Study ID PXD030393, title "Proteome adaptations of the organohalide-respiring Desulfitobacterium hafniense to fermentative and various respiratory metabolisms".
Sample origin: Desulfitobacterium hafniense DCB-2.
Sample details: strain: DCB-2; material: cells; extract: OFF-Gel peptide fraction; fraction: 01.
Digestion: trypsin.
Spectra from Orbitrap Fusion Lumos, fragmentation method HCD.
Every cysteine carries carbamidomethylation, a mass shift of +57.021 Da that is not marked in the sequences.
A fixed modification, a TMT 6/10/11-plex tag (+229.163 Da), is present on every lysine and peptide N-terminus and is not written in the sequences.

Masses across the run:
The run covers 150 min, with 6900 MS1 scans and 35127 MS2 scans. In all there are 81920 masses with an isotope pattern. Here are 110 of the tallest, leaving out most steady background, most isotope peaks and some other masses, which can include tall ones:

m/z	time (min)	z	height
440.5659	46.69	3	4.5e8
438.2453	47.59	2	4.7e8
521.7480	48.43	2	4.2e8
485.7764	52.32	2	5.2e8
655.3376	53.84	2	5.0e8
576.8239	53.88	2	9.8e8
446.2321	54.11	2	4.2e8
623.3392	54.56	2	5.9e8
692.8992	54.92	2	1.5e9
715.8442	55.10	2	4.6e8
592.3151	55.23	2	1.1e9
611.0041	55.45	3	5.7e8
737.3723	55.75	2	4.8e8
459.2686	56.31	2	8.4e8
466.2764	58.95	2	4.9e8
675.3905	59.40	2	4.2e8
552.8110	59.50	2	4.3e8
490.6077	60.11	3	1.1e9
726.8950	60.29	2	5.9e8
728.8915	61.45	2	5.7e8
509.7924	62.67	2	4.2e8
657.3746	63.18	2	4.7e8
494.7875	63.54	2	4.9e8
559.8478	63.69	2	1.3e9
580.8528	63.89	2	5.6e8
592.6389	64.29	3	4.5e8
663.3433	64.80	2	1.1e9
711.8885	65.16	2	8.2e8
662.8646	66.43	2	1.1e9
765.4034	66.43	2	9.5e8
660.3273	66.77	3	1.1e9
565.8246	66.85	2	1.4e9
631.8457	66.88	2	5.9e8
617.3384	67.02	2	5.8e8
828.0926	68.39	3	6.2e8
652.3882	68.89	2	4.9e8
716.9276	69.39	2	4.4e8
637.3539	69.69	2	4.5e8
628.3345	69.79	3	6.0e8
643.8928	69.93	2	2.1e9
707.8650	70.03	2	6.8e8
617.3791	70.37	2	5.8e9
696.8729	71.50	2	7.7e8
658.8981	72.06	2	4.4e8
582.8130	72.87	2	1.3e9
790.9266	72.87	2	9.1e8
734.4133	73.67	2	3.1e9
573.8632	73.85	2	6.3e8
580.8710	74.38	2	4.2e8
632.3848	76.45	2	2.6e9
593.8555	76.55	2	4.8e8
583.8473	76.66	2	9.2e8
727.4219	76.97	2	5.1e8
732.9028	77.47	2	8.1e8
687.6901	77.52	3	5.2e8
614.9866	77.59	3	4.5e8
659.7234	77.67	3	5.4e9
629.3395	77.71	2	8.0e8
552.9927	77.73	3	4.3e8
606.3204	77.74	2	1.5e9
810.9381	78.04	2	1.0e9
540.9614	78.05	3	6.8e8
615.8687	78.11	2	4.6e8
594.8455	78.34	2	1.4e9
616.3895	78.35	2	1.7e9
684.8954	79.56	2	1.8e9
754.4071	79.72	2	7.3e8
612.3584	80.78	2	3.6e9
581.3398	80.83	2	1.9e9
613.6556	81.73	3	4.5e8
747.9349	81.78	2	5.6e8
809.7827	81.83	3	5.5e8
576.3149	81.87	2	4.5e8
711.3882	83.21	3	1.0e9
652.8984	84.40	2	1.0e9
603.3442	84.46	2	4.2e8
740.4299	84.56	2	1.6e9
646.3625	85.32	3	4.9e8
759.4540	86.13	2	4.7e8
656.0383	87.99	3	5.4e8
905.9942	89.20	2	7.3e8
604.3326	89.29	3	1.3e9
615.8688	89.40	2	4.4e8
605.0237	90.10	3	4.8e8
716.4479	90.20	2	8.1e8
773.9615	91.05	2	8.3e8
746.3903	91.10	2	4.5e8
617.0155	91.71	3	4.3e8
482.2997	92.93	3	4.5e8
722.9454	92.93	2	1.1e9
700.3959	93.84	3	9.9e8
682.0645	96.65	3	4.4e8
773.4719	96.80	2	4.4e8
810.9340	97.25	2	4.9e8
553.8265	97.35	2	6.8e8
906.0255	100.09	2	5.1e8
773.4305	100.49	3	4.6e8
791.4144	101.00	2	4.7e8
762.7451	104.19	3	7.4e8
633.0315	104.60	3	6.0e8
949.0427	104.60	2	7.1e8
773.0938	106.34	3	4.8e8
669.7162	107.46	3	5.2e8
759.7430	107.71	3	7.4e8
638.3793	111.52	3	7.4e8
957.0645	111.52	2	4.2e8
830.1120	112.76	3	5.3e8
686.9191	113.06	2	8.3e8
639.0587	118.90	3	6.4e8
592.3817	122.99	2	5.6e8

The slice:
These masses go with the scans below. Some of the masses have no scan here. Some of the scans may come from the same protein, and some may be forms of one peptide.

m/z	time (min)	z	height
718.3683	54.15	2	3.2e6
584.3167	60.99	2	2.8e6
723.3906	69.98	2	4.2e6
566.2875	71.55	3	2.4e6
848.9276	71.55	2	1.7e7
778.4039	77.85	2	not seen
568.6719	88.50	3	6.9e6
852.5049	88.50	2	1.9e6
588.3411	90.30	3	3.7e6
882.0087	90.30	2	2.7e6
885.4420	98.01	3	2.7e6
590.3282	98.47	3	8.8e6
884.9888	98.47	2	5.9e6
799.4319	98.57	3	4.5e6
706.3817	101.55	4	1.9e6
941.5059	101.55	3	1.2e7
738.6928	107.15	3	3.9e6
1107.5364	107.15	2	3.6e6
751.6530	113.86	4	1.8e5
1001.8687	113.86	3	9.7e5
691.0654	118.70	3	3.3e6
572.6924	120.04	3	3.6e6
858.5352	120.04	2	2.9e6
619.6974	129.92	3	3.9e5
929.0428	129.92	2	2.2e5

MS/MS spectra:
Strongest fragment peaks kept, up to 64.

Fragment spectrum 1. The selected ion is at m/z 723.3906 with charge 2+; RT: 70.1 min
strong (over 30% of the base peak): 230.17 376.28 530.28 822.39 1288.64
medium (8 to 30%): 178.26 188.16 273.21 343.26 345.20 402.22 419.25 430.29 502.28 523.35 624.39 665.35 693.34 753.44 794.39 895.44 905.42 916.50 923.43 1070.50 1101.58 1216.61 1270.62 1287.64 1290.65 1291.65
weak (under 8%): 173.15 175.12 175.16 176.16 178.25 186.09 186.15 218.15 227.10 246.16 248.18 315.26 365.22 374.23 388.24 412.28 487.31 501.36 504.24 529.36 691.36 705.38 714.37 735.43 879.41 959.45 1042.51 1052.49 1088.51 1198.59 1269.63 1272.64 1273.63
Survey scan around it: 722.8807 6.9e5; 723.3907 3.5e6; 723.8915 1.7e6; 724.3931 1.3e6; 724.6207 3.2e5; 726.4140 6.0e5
Identified fragments:
376.28: y1
523.35: y2
624.39: y3
753.44: y4
916.50: y5
1101.58: y7
345.20: b1
402.22: b2
530.28: b3
693.34: b4
822.39: b5
923.43: b6
1070.50: b7
735.43: y4-H2O
905.42: b6-H2O
1052.49: b7-H2O
374.23: a2
502.28: a3
665.35: a4
794.39: a5
895.44: a6
1042.51: a7
186.09: internal-GQ
230.17: tag ion
Top hit: DGQYETFK
Conf.: almost certain

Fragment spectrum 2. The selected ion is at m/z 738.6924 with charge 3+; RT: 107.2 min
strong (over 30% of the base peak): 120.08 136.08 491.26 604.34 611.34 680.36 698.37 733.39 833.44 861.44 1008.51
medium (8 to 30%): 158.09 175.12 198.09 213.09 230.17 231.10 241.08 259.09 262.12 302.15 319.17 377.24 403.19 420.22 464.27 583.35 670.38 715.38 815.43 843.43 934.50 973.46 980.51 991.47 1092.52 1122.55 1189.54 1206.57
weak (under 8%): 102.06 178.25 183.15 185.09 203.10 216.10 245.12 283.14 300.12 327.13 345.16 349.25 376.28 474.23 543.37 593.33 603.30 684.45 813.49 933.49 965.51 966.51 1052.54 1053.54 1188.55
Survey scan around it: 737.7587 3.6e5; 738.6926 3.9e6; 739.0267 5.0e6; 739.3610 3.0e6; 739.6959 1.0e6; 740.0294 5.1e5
Identified fragments:
175.12: y1
319.17: y3
420.22: y4
491.26: y5
604.34: y6
733.39: y7
991.47: y9
1092.52: y10
1206.57: y11
377.24: b1
464.27: b2
611.34: b3
698.37: b4
861.44: b5
1008.51: b6
1122.55: b7
158.09: y1-NH3
245.12: y2-NH3
302.15: y3-NH3
403.19: y4-NH3
474.23: y5-NH3
715.38: y7-H2O
973.46: y9-H2O
1188.55: y11-H2O
1189.54: y11-NH3
593.33: b3-H2O
680.36: b4-H2O
843.43: b5-H2O
349.25: a1
583.35: a3
670.38: a4
833.44: a5
980.51: a6
198.09: internal-NT-H2O
203.10: internal-TE-CO
213.09: internal-TE-H2O
216.10: internal-NT
231.10: internal-TE
241.08: internal-EE-H2O
259.09: internal-EE
262.12: internal-FN
102.06: immonium E
120.08: immonium F
136.08: immonium Y
230.17: tag ion
Top hit: FSFSYFNTEEEIATGSR
Conf.: almost certain

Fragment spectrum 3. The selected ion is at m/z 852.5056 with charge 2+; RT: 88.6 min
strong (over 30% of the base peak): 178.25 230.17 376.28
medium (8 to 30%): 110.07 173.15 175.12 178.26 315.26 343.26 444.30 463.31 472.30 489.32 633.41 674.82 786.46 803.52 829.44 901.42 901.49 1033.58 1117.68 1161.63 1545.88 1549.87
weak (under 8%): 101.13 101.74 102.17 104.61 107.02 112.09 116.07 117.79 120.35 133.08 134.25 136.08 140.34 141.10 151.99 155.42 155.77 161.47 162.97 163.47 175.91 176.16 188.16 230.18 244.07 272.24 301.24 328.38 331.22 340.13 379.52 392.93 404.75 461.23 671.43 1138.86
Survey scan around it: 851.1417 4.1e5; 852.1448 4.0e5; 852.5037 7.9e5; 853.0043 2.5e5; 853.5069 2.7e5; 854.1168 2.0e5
Identified fragments:
376.28: y1
463.31: y2
633.41: y4
803.52: y6
1033.58: y8
1161.63: y9
343.26: b1
444.30: b2
671.43: b4
786.46: b5
901.49: b6
315.26: a1
230.17: tag ion
Top hit: ITVQDDGIGISK
Conf.: almost certain

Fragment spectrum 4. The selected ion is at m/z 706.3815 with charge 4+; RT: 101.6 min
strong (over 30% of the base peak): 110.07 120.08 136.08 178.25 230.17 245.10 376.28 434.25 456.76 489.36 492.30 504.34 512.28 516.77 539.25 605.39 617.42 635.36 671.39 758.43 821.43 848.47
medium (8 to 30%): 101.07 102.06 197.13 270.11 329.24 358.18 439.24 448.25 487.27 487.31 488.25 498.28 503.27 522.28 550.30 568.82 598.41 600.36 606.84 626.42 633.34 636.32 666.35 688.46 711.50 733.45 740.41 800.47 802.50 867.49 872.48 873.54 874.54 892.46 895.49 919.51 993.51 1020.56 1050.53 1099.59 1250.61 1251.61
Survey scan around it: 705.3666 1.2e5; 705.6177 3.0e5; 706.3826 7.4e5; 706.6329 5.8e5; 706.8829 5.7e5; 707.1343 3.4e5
Identified fragments:
376.28: y1
504.34: y2
617.42: y3
688.46: y4
802.50: y5
873.54: y6
522.28: b2
635.36: b3
821.43: b5
892.46: b6
993.51: b7
1050.53: b8
1250.61: b10
487.31: y2-NH3
600.36: y10-H2O++
101.07: immonium Q
102.06: immonium E
136.08: immonium Y
230.17: tag ion
1251.61: b10 isotope
Top hit: EYLADATGAEIAGNSSGLANALQK
Conf.: almost certain

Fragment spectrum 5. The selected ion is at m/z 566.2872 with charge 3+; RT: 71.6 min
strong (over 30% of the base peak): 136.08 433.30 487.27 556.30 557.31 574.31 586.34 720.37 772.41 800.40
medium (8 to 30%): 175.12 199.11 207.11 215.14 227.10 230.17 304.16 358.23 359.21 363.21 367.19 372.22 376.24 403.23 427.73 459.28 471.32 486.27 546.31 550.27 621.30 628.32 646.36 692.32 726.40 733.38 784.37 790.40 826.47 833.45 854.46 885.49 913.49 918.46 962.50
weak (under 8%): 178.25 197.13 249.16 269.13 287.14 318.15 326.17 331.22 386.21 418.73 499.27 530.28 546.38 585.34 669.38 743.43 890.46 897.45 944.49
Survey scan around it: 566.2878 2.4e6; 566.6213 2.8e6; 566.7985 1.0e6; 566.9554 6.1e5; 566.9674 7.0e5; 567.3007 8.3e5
Identified fragments:
175.12: y1
304.16: y2
403.23: y3
550.27: y4
621.30: y5
784.37: y6
897.45: y7
359.21: b1
487.27: b2
574.31: b3
800.40: b5
913.49: b6
287.14: y2-NH3
386.21: y3-NH3
486.27: y4-CH4SO
557.31: y5-CH4SO
720.37: y6-CH4SO
833.45: y7-CH4SO
962.50: y8-CH4SO
556.30: b3-H2O
331.22: a1
459.28: a2
546.31: a3
772.41: a5
885.49: a6
199.11: internal-PE-CO
227.10: internal-PE
318.15: internal-AM[Oxidation]V
136.08: immonium Y
230.17: tag ion
Top hit: EQSPELYAM[Oxidation]VER
Conf.: almost certain

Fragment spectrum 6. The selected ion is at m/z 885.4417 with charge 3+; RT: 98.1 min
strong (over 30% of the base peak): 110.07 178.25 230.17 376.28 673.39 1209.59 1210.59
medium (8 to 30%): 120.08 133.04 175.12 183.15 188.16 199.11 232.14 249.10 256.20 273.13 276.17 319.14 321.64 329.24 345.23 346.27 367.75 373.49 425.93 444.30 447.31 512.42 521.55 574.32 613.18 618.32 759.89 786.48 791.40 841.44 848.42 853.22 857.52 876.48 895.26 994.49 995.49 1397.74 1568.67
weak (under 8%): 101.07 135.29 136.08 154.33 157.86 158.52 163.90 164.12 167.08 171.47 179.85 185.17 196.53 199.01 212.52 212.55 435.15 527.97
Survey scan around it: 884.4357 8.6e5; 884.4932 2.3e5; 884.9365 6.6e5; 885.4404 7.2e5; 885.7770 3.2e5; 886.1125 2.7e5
Identified fragments:
175.12: y1
232.14: y2
618.32: y6
848.42: y8
574.32: b3
673.39: b4
786.48: b5
857.52: b6
133.04: immonium C(cam)
136.08: immonium Y
230.17: tag ion
Top hit: CALVIACPTGEEYLTEGTVEGR
Conf.: highly likely

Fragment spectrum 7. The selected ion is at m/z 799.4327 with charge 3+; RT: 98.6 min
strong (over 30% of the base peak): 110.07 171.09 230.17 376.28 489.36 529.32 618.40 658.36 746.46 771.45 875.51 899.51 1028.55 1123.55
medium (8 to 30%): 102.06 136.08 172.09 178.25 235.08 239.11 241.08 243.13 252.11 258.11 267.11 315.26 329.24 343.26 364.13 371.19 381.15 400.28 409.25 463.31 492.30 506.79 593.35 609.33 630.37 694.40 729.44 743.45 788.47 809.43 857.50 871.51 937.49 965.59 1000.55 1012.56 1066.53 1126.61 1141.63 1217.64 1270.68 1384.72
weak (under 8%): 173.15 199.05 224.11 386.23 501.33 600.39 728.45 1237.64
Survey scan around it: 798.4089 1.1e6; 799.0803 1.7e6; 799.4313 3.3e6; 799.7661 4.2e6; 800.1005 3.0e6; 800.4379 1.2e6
Identified fragments:
376.28: y1
489.36: y2
618.40: y3
746.46: y4
875.51: y5
1012.56: y6
506.79: y6++
1126.61: y7
343.26: b1
400.28: b2
529.32: b3
658.36: b4
771.45: b5
899.51: b6
1028.55: b7
1141.63: b8
1270.68: b9
1384.72: b10
600.39: y3-H2O
728.45: y4-H2O
729.44: y4-NH3
857.50: y5-H2O
1237.64: y8-H2O
315.26: a1
501.33: a3
630.37: a4
743.45: a5
871.51: a6
1000.55: a7
224.11: internal-NH-CO
239.11: internal-HE-CO
243.13: internal-EL
252.11: internal-NH
258.11: internal-QE
267.11: internal-HE
371.19: internal-ELQ
381.15: internal-ENH
102.06: immonium E
110.07: immonium H
230.17: tag ion
Top hit: LGEELQELENHEQELK
Conf.: almost certain

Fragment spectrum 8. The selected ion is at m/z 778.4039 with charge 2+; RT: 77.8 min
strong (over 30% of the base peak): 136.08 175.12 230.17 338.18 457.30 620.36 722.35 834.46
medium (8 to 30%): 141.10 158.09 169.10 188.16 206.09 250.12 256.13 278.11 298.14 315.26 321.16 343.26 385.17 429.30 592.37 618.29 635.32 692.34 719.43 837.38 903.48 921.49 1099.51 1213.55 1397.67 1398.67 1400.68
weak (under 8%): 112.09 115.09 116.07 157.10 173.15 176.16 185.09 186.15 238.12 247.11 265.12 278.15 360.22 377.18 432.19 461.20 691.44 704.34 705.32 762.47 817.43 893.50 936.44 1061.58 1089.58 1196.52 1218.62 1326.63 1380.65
Identified fragments:
175.12: y1
338.18: y2
635.32: y5
722.35: y6
837.38: y7
936.44: y8
1099.51: y9
1213.55: y10
343.26: b1
457.30: b2
620.36: b3
719.43: b4
834.46: b5
921.49: b6
1089.58: b8
1218.62: b9
158.09: y1-NH3
321.16: y2-NH3
618.29: y5-NH3
704.34: y6-H2O
705.32: y6-NH3
1196.52: y10-NH3
817.43: b5-NH3
903.48: b6-H2O
315.26: a1
429.30: a2
592.37: a3
691.44: a4
893.50: a6
1061.58: a8
141.10: internal-PA-CO
157.10: internal-SP-CO
169.10: internal-PA
185.09: internal-SP
238.12: internal-SPA-H2O
250.12: internal-NY-CO
256.13: internal-SPA
278.11: internal-NY
298.14: internal-PAE
377.18: internal-NYV
385.17: internal-SPAE
461.20: internal-PAEY
112.09: immonium R-NH3
136.08: immonium Y
230.17: tag ion
Top hit: LNYVDSPAEYR
Conf.: almost certain

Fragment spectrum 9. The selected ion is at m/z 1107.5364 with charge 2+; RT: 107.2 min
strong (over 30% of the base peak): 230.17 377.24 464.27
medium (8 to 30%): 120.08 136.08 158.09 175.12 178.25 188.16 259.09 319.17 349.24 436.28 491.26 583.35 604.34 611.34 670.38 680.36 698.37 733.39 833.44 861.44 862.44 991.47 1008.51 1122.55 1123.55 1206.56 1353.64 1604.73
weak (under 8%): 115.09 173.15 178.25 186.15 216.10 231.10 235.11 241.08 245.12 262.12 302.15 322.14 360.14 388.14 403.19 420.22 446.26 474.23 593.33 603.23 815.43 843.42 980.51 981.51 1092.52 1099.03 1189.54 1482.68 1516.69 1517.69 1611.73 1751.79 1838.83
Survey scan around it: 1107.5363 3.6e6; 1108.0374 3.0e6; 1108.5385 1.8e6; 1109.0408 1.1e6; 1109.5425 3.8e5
Same neutral mass as scan 2, at another charge and at about the same time. The peaks in common include scan 2's y3, y4, y5, y6, y7, y9, y10 and y11.
Identified fragments:
175.12: y1
319.17: y3
420.22: y4
491.26: y5
604.34: y6
733.39: y7
862.44: y8
991.47: y9
1092.52: y10
1206.56: y11
1353.64: y12
1516.69: y13
377.24: b1
464.27: b2
611.34: b3
698.37: b4
861.44: b5
1008.51: b6
1122.55: b7
158.09: y1-NH3
245.12: y2-NH3
302.15: y3-NH3
403.19: y4-NH3
474.23: y5-NH3
1189.54: y11-NH3
446.26: b2-H2O
593.33: b3-H2O
680.36: b4-H2O
843.42: b5-H2O
349.24: a1
436.28: a2
583.35: a3
670.38: a4
833.44: a5
980.51: a6
1099.03: precursor-NH3++
216.10: internal-NT
231.10: internal-TE
235.11: internal-SF
241.08: internal-EE-H2O
259.09: internal-EE
262.12: internal-FN
322.14: internal-SFS
360.14: internal-TEE
388.14: internal-EEE
120.08: immonium F
136.08: immonium Y
230.17: tag ion
981.51: a6 isotope
1123.55: b7 isotope
1517.69: y13 isotope
Top hit: FSFSYFNTEEEIATGSR
Conf.: almost certain

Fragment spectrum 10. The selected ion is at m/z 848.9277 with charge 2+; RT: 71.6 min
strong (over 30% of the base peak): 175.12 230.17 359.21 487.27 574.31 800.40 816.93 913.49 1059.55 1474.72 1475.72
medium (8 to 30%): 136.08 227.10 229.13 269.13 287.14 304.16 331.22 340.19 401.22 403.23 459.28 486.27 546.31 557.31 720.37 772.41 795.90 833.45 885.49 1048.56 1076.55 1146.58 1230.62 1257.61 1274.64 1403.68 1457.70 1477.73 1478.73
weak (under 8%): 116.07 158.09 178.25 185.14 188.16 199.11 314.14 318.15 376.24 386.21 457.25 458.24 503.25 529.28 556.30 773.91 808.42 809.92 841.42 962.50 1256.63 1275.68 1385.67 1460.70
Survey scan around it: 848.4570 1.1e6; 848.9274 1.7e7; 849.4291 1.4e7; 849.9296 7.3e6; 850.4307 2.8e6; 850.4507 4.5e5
Same neutral mass as scan 5, in a different charge state and at about the same time. Shared peaks include that scan's b1, b2, b3, b5, b6, y1, y2 and y3.
Identified fragments:
175.12: y1
304.16: y2
403.23: y3
359.21: b1
487.27: b2
574.31: b3
800.40: b5
913.49: b6
1076.55: b7
158.09: y1-NH3
287.14: y2-NH3
386.21: y3-NH3
486.27: y4-CH4SO
557.31: y5-CH4SO
720.37: y6-CH4SO
833.45: y7-CH4SO
962.50: y8-CH4SO
1059.55: y9-CH4SO
1146.58: y10-CH4SO
1274.64: y11-CH4SO
556.30: b3-H2O
1230.62: b9-CH4SO
331.22: a1
459.28: a2
546.31: a3
772.41: a5
885.49: a6
1048.56: a7
816.93: precursor-CH4SO++
314.14: internal-SPE
340.19: internal-PEL
503.25: internal-PELY
136.08: immonium Y
230.17: tag ion
Top hit: EQSPELYAM[Oxidation]VER
Conf.: almost certain

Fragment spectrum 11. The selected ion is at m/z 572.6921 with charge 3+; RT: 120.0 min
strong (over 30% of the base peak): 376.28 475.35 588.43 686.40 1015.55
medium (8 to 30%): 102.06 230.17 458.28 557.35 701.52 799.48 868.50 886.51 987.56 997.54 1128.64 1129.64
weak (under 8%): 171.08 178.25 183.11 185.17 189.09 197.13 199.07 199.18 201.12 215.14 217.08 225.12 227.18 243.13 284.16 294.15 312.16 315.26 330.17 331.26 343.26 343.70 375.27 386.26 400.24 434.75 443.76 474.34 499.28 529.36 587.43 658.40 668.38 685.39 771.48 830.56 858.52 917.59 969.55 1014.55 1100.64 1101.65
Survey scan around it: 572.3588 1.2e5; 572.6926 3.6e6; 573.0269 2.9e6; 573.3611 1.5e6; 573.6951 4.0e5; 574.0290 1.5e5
Identified fragments:
376.28: y1
475.35: y2
588.43: y3
701.52: y4
830.56: y5
917.59: y6
343.26: b1
458.28: b2
557.35: b3
686.40: b4
799.48: b5
886.51: b6
1015.55: b7
1128.64: b8
668.38: b4-H2O
868.50: b6-H2O
997.54: b7-H2O
315.26: a1
529.36: a3
658.40: a4
771.48: a5
858.52: a6
987.56: a7
1100.64: a8
183.11: internal-LS-H2O
189.09: internal-SE-CO
199.07: internal-SE-H2O
199.18: internal-LI-CO
201.12: internal-LS
215.14: internal-EL-CO
217.08: internal-SE
225.12: internal-EL-H2O
227.18: internal-LI
243.13: internal-EL
312.16: internal-ELS-H2O
330.17: internal-ELS
102.06: immonium E
230.17: tag ion
1101.65: a8 isotope
1129.64: b8 isotope
Top hit: LDVELSELIVK
Conf.: almost certain

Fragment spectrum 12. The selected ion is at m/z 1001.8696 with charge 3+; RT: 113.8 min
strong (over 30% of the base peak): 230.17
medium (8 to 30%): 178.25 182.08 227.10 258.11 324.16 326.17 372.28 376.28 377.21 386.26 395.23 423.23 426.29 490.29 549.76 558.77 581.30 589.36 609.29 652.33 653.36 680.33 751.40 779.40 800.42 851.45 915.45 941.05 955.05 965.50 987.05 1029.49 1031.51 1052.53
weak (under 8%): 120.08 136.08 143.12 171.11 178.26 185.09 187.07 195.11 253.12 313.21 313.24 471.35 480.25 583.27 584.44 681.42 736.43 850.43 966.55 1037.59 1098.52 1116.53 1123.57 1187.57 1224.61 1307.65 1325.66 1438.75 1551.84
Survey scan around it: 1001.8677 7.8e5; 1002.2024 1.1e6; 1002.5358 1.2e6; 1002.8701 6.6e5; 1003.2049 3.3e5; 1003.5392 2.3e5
Identified fragments:
182.08: y1
253.12: y2
423.23: y4
609.29: y6
1031.51: y10
377.21: b1
490.29: b2
653.36: b3
800.42: b4
915.45: b5
1029.49: b6
1116.53: b7
1187.57: b8
987.05: b13++
426.29: b2-CH4SO
589.36: b3-CH4SO
736.43: b4-CH4SO
851.45: b5-CH4SO
965.50: b6-CH4SO
1052.53: b7-CH4SO
1098.52: b7-H2O
1123.57: b8-CH4SO
1224.61: b9-CH4SO
1325.66: b10-CH4SO
1438.75: b11-CH4SO
1551.84: b12-CH4SO
258.11: internal-GEA
324.16: internal-PPE
326.17: internal-PEV
480.25: internal-PPEVG
583.27: internal-PEVGEA
584.44: internal-LIK
681.42: internal-KPPE
120.08: immonium F
136.08: immonium Y
230.17: tag ion
Top hit: M[Oxidation]IYFDNSATTLIKPPEVGEAVAY
Conf.: almost certain

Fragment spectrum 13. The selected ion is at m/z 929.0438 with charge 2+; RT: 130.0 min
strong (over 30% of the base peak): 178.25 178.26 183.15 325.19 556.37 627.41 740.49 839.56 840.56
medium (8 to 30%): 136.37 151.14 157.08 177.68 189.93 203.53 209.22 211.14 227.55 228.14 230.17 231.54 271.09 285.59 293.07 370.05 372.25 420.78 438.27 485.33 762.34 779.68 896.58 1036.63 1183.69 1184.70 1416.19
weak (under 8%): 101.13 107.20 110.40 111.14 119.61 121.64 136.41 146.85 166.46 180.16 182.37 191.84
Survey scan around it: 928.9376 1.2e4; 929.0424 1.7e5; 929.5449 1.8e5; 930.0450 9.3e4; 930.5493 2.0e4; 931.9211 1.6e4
Identified fragments:
372.25: b2
485.33: b3
556.37: b4
627.41: b5
740.49: b6
839.56: b7
896.58: b8
1183.69: b11
1036.63: b10-H2O
325.19: internal-PLN
438.27: internal-PLNI
230.17: tag ion
Top hit: AAIAALVGSAEPLNIAF
Conf.: almost certain

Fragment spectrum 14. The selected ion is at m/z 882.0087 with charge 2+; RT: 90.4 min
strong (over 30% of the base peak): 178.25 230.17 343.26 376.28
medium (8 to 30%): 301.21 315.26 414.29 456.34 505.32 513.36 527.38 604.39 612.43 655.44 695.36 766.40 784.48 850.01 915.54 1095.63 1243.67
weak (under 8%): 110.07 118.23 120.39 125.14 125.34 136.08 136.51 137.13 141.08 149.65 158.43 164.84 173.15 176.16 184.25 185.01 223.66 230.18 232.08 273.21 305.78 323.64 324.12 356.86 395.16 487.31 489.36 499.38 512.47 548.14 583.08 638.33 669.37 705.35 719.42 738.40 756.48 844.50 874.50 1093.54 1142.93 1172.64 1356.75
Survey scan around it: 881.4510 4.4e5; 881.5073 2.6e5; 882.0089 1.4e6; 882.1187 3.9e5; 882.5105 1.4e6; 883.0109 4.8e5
Identified fragments:
376.28: y1
505.32: y2
604.39: y3
719.42: y4
343.26: b1
456.34: b2
527.38: b3
655.44: b4
784.48: b5
487.31: y2-H2O
915.54: y6-CH4SO
1172.64: y8-CH4SO
1243.67: y9-CH4SO
1095.63: b8-CH4SO
315.26: a1
499.38: a3
756.48: a5
850.01: precursor-CH4SO++
230.17: tag ion
Top hit: ILAQEM[Oxidation]LDVEK
Conf.: almost certain
Looks chimeric with: GTSYGAPTEIETECAEEVIK, 3+, precursor 881.45. Ions: y2 489.36, b4 638.33, b5 695.36, b6 766.40, b9 1093.54

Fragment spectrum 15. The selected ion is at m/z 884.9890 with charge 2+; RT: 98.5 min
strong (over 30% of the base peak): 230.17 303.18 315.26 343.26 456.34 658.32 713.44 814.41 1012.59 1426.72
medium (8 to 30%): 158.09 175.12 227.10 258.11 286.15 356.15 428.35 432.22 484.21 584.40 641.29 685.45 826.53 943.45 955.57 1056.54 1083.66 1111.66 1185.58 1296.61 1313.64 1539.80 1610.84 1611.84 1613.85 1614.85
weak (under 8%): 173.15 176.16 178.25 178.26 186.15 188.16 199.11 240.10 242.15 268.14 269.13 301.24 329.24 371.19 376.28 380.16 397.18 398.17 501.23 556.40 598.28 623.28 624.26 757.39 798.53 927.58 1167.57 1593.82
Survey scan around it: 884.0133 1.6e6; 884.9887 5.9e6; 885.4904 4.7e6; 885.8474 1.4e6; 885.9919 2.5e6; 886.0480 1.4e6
Identified fragments:
175.12: y1
303.18: y2
432.22: y3
658.32: y5
757.39: y6
814.41: y7
943.45: y8
1056.54: y9
1185.58: y10
1313.64: y11
1426.72: y12
343.26: b1
456.34: b2
584.40: b3
713.44: b4
826.53: b5
955.57: b6
1012.59: b7
1111.66: b8
158.09: y1-NH3
286.15: y2-NH3
641.29: y5-NH3
1167.57: y10-H2O
1296.61: y11-NH3
315.26: a1
428.35: a2
556.40: a3
685.45: a4
798.53: a5
927.58: a6
1083.66: a8
199.11: internal-PE-CO
227.10: internal-PE
240.10: internal-QE-H2O
242.15: internal-LQ
258.11: internal-QE
356.15: internal-PEE
371.19: internal-LQE
484.21: internal-PEEQ
230.17: tag ion
Top hit: LLQELEGVPEEQR
Conf.: almost certain

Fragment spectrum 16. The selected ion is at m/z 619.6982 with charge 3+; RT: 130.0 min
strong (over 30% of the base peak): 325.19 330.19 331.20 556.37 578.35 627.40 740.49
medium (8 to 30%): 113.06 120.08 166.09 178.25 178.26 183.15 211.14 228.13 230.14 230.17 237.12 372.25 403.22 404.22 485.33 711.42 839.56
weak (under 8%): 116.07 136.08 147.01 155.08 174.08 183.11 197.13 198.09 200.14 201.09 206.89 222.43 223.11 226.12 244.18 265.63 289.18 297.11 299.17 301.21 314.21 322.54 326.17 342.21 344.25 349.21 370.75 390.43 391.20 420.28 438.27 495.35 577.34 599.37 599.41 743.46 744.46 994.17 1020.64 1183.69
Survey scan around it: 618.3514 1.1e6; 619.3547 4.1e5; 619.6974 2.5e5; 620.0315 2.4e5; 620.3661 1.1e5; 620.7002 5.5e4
The same neutral mass as scan 13, in a different charge state and at about the same time. Recurring here: that scan's b2, b3, b4, b5, b6, b7 and b11.
Identified fragments:
166.09: y1
237.12: y2
301.21: b1
372.25: b2
485.33: b3
556.37: b4
627.40: b5
740.49: b6
839.56: b7
1183.69: b11
344.25: a2
599.41: a5
183.15: internal-PL-CO
200.14: internal-LN-CO
201.09: internal-AE
211.14: internal-PL
228.13: internal-LN
299.17: internal-NIA
325.19: internal-PLN
438.27: internal-PLNI
120.08: immonium F
230.17: tag ion
Top hit: AAIAALVGSAEPLNIAF
Conf.: almost certain

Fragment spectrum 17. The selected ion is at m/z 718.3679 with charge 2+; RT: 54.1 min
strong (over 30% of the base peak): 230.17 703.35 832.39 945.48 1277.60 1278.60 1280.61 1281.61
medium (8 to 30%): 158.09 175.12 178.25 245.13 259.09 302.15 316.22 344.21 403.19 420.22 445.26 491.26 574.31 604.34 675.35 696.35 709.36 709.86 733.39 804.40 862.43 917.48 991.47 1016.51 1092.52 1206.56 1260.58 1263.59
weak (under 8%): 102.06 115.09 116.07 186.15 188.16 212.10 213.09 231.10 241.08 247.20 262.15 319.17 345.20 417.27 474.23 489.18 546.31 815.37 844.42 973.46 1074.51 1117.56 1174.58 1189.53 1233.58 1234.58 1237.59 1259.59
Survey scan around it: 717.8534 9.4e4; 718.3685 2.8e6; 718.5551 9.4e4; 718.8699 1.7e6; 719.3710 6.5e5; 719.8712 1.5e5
Compared with scan 2, this peptide measures about 778.33 Da lighter. Recurring here: that scan's y1, y3, y4, y5, y6, y7, y9 and y10. Shifted by that mass: that scan's b7 to 344.21 (b1 here).
Identified fragments:
175.12: y1
262.15: y2
319.17: y3
420.22: y4
491.26: y5
604.34: y6
733.39: y7
862.43: y8
991.47: y9
1092.52: y10
344.21: b1
445.26: b2
574.31: b3
703.35: b4
832.39: b5
945.48: b6
1016.51: b7
1117.56: b8
1174.58: b9
158.09: y1-NH3
245.13: y2-NH3
302.15: y3-NH3
403.19: y4-NH3
474.23: y5-NH3
844.42: y8-H2O
973.46: y9-H2O
1074.51: y10-H2O
815.37: b5-NH3
316.22: a1
417.27: a2
546.31: a3
675.35: a4
804.40: a5
917.48: a6
709.36: precursor-H2O++
709.86: precursor-NH3++
213.09: internal-TE-H2O
231.10: internal-TE
241.08: internal-EE-H2O
259.09: internal-EE
489.18: internal-TEEE
102.06: immonium E
230.17: tag ion
Top hit: NTEEEIATGSR
Conf.: almost certain

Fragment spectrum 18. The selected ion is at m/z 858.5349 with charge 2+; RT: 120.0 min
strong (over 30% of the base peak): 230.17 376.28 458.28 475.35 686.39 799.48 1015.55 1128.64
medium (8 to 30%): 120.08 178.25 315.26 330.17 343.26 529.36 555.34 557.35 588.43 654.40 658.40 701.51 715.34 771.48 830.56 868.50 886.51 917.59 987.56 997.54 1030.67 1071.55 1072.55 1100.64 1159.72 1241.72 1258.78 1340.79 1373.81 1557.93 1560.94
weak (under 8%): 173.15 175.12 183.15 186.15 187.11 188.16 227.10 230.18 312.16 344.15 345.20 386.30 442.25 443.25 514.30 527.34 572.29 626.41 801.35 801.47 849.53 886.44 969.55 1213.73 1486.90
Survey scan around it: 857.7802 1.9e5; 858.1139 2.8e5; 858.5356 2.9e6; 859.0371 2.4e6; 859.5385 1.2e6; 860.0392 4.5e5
Same neutral mass as scan 11, at another charge and at about the same time. Shared peaks include that scan's b7, b8, y1, y2, y3, y4, y5 and y6.
Identified fragments:
376.28: y1
475.35: y2
588.43: y3
701.51: y4
830.56: y5
917.59: y6
1030.67: y7
1159.72: y8
1258.78: y9
1373.81: y10
343.26: b1
458.28: b2
557.35: b3
686.39: b4
799.48: b5
886.51: b6
1015.55: b7
1128.64: b8
1241.72: b9
1340.79: b10
868.50: b6-H2O
997.54: b7-H2O
315.26: a1
529.36: a3
658.40: a4
771.48: a5
987.56: a7
1100.64: a8
1213.73: a9
849.53: precursor-H2O++
312.16: internal-ELS-H2O
330.17: internal-ELS
344.15: internal-DVE
443.25: internal-LSEL
230.17: tag ion
Top hit: LDVELSELIVK
Conf.: almost certain

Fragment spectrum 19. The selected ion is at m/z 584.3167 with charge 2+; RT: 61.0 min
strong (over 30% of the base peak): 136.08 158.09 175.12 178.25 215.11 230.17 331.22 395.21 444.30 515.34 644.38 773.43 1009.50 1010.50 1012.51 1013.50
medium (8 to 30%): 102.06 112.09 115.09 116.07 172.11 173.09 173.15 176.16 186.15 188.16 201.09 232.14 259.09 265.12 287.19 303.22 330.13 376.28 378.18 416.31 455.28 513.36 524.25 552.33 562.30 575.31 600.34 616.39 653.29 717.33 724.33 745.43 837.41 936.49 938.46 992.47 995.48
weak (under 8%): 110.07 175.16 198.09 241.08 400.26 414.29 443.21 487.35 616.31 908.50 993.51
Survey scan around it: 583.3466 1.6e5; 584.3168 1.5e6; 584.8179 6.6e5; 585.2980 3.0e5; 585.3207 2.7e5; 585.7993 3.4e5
Identified fragments:
175.12: y1
232.14: y2
395.21: y3
524.25: y4
653.29: y5
724.33: y6
837.41: y7
331.22: b1
444.30: b2
515.34: b3
644.38: b4
773.43: b5
936.49: b6
993.51: b7
158.09: y1-NH3
215.11: y2-NH3
378.18: y3-NH3
303.22: a1
416.31: a2
487.35: a3
616.39: a4
745.43: a5
908.50: a6
575.31: precursor-H2O++
173.09: internal-AE-CO
201.09: internal-AE
241.08: internal-EE-H2O
259.09: internal-EE
330.13: internal-AEE
443.21: internal-IAEE
102.06: immonium E
112.09: immonium R-NH3
136.08: immonium Y
230.17: tag ion
Top hit: TIAEEYGR
Conf.: almost certain

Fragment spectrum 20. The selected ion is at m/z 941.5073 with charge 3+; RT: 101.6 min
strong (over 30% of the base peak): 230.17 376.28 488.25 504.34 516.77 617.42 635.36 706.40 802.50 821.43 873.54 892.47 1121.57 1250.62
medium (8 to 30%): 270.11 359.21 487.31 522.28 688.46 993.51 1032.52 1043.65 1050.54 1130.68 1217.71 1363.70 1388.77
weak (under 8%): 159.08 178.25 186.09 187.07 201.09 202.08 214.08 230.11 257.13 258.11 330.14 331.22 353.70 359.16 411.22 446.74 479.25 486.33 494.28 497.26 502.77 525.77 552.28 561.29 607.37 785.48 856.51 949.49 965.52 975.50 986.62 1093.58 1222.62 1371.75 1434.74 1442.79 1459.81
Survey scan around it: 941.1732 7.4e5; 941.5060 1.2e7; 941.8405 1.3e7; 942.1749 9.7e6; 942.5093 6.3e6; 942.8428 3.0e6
The same neutral mass as scan 4, in a different charge state and at about the same time. Shared peaks include scan 4's b8, b10, y1, y2, y3, y4, y5 and y6.
Identified fragments:
376.28: y1
504.34: y2
617.42: y3
688.46: y4
802.50: y5
873.54: y6
986.62: y7
1043.65: y8
1130.68: y9
1217.71: y10
1388.77: y12
1459.81: y13
359.21: b1
522.28: b2
635.36: b3
706.40: b4
821.43: b5
892.47: b6
993.51: b7
1050.54: b8
1121.57: b9
1250.62: b10
1363.70: b11
1434.74: b12
486.33: y2-H2O
487.31: y2-NH3
785.48: y5-NH3
856.51: y6-NH3
1371.75: y12-NH3
1442.79: y13-NH3
975.50: b7-H2O
1032.52: b8-H2O
331.22: a1
494.28: a2
607.37: a3
965.52: a7
1093.58: a9
1222.62: a10
159.08: internal-TG
186.09: internal-AN
187.07: internal-AD
201.09: internal-AE
202.08: internal-NS
230.11: internal-ATG
257.13: internal-ANA
258.11: internal-ADA
330.14: internal-AGNS
359.16: internal-ADAT
230.17: tag ion
Top hit: EYLADATGAEIAGNSSGLANALQK
Conf.: almost certain

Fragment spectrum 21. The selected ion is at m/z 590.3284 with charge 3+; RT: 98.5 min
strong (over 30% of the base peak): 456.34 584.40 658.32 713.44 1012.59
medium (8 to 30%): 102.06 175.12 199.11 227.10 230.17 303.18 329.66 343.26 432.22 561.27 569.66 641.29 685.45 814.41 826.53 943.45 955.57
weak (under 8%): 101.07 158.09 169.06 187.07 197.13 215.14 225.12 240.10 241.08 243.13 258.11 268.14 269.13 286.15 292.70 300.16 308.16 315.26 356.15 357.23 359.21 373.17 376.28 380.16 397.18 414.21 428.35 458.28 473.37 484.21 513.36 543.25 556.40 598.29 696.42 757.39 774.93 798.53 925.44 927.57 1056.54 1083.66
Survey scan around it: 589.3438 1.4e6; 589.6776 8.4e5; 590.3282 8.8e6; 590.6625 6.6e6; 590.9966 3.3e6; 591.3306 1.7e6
The same neutral mass as scan 15, in a different charge state and at about the same time. The peaks in common include that scan's y1, y2, y3, y5, y6, y7, y8 and y9.
Identified fragments:
175.12: y1
303.18: y2
432.22: y3
561.27: y4
658.32: y5
329.66: y5++
757.39: y6
814.41: y7
943.45: y8
1056.54: y9
343.26: b1
456.34: b2
584.40: b3
713.44: b4
826.53: b5
955.57: b6
1012.59: b7
158.09: y1-NH3
286.15: y2-NH3
414.21: y3-H2O
543.25: y4-H2O
641.29: y5-NH3
925.44: y8-H2O
696.42: b4-NH3
315.26: a1
428.35: a2
556.40: a3
685.45: a4
798.53: a5
927.57: a6
169.06: internal-EG-H2O
187.07: internal-EG
197.13: internal-VP
199.11: internal-PE-CO
215.14: internal-EL-CO
225.12: internal-EL-H2O
227.10: internal-PE
240.10: internal-QE-H2O
243.13: internal-EL
258.11: internal-QE
300.16: internal-LEG
356.15: internal-PEE
484.21: internal-PEEQ
101.07: immonium Q
102.06: immonium E
230.17: tag ion
Top hit: LLQELEGVPEEQR
Conf.: almost certain

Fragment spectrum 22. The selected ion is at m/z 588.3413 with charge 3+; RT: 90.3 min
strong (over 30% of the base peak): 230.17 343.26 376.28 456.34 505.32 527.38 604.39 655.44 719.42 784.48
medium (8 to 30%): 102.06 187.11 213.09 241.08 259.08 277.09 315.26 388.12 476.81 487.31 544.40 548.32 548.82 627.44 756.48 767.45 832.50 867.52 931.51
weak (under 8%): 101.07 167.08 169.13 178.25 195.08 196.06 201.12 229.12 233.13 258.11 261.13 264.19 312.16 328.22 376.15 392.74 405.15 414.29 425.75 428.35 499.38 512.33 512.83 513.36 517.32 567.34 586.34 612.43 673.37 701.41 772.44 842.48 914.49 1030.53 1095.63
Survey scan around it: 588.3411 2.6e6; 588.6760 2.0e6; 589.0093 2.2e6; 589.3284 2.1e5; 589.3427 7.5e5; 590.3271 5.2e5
Same neutral mass as scan 14, in a different charge state and at about the same time. Recurring here: scan 14's b2, b3, b4, b5, y1, y2, y3 and y4.
Identified fragments:
376.28: y1
505.32: y2
604.39: y3
719.42: y4
832.50: y5
343.26: b1
456.34: b2
527.38: b3
655.44: b4
784.48: b5
931.51: b6
487.31: y2-H2O
701.41: y4-H2O
767.45: b5-NH3
867.52: b6-CH4SO
914.49: b6-NH3
1095.63: b8-CH4SO
315.26: a1
428.35: a2
499.38: a3
627.44: a4
756.48: a5
201.12: internal-LD-CO
229.12: internal-LD
233.13: internal-M[Oxidation]L-CO
258.11: internal-QE
259.08: internal-EM[Oxidation]-H2O
261.13: internal-M[Oxidation]L
277.09: internal-EM[Oxidation]
376.15: internal-M[Oxidation]LD
405.15: internal-QEM[Oxidation]
101.07: immonium Q
102.06: immonium E
230.17: tag ion
Top hit: ILAQEM[Oxidation]LDVEK
Conf.: almost certain

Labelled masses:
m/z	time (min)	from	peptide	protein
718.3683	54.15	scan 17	NTEEEIATGSR	cysteine desulfurase (B8FSD7)
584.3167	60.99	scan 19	TIAEEYGR	cysteine desulfurase (B8FSD7)
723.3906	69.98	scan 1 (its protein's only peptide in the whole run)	DGQYETFK	Transcriptional regulator, AsnC family (B8FSM9) (rests on one peptide)
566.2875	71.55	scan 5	EQSPELYAM[Oxidation]VER	htpX
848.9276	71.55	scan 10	EQSPELYAM[Oxidation]VER	htpX
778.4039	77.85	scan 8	LNYVDSPAEYR	Uncharacterized protein (B8FW93)
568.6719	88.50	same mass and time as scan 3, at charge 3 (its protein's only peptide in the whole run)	ITVQDDGIGISK	histidine kinase (B8G0T5) (rests on one peptide)
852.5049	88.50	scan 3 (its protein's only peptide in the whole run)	ITVQDDGIGISK	histidine kinase (B8G0T5) (rests on one peptide)
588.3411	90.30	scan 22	ILAQEM[Oxidation]LDVEK	Uncharacterized protein (B8FW93)
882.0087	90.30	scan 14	ILAQEM[Oxidation]LDVEK	Uncharacterized protein (B8FW93)
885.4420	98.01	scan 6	CALVIACPTGEEYLTEGTVEGR	dITP/XTP pyrophosphatase (B8FVJ1)
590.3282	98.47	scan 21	LLQELEGVPEEQR	dITP/XTP pyrophosphatase (B8FVJ1)
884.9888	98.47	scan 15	LLQELEGVPEEQR	dITP/XTP pyrophosphatase (B8FVJ1)
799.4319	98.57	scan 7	LGEELQELENHEQELK	Uncharacterized protein (B8FW93)
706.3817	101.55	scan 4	EYLADATGAEIAGNSSGLANALQK	htpX
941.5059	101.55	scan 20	EYLADATGAEIAGNSSGLANALQK	htpX
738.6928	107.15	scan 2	FSFSYFNTEEEIATGSR	cysteine desulfurase (B8FSD7)
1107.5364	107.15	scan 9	FSFSYFNTEEEIATGSR	cysteine desulfurase (B8FSD7)
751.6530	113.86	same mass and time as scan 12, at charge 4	M[Oxidation]IYFDNSATTLIKPPEVGEAVAY	cysteine desulfurase (B8FSD7)
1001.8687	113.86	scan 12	M[Oxidation]IYFDNSATTLIKPPEVGEAVAY	cysteine desulfurase (B8FSD7)
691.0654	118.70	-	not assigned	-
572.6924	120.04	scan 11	LDVELSELIVK	Uncharacterized protein (B8FW93)
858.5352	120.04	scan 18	LDVELSELIVK	Uncharacterized protein (B8FW93)
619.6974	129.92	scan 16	AAIAALVGSAEPLNIAF	cysteine desulfurase (B8FSD7)
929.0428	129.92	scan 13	AAIAALVGSAEPLNIAF	cysteine desulfurase (B8FSD7)

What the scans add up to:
- Scans 2, 9, 12, 13, 16, 17 and 19: 5 peptides of cysteine desulfurase (Dhaf_3910, B8FSD7). These scans cover residues 1-23, 51-67, 349-365 and 369-376 of its 376 residues.
- Scans 4, 5, 10 and 20: 2 peptides of Protease HtpX homolog (htpX, B8G2E4). These scans cover residues 68-79 and 209-232 of its 285 residues.
- Scans 6, 15 and 21: 2 peptides of dITP/XTP pyrophosphatase (Dhaf_4388, B8FVJ1). These scans cover residues 108-120 and 126-147 of its 208 residues.
- Scans 7, 8, 11, 14, 18 and 22: 4 peptides of Uncharacterized protein (Dhaf_2679, B8FW93). These scans cover residues 54-69, 71-81, 138-148 and 326-336 of its 337 residues.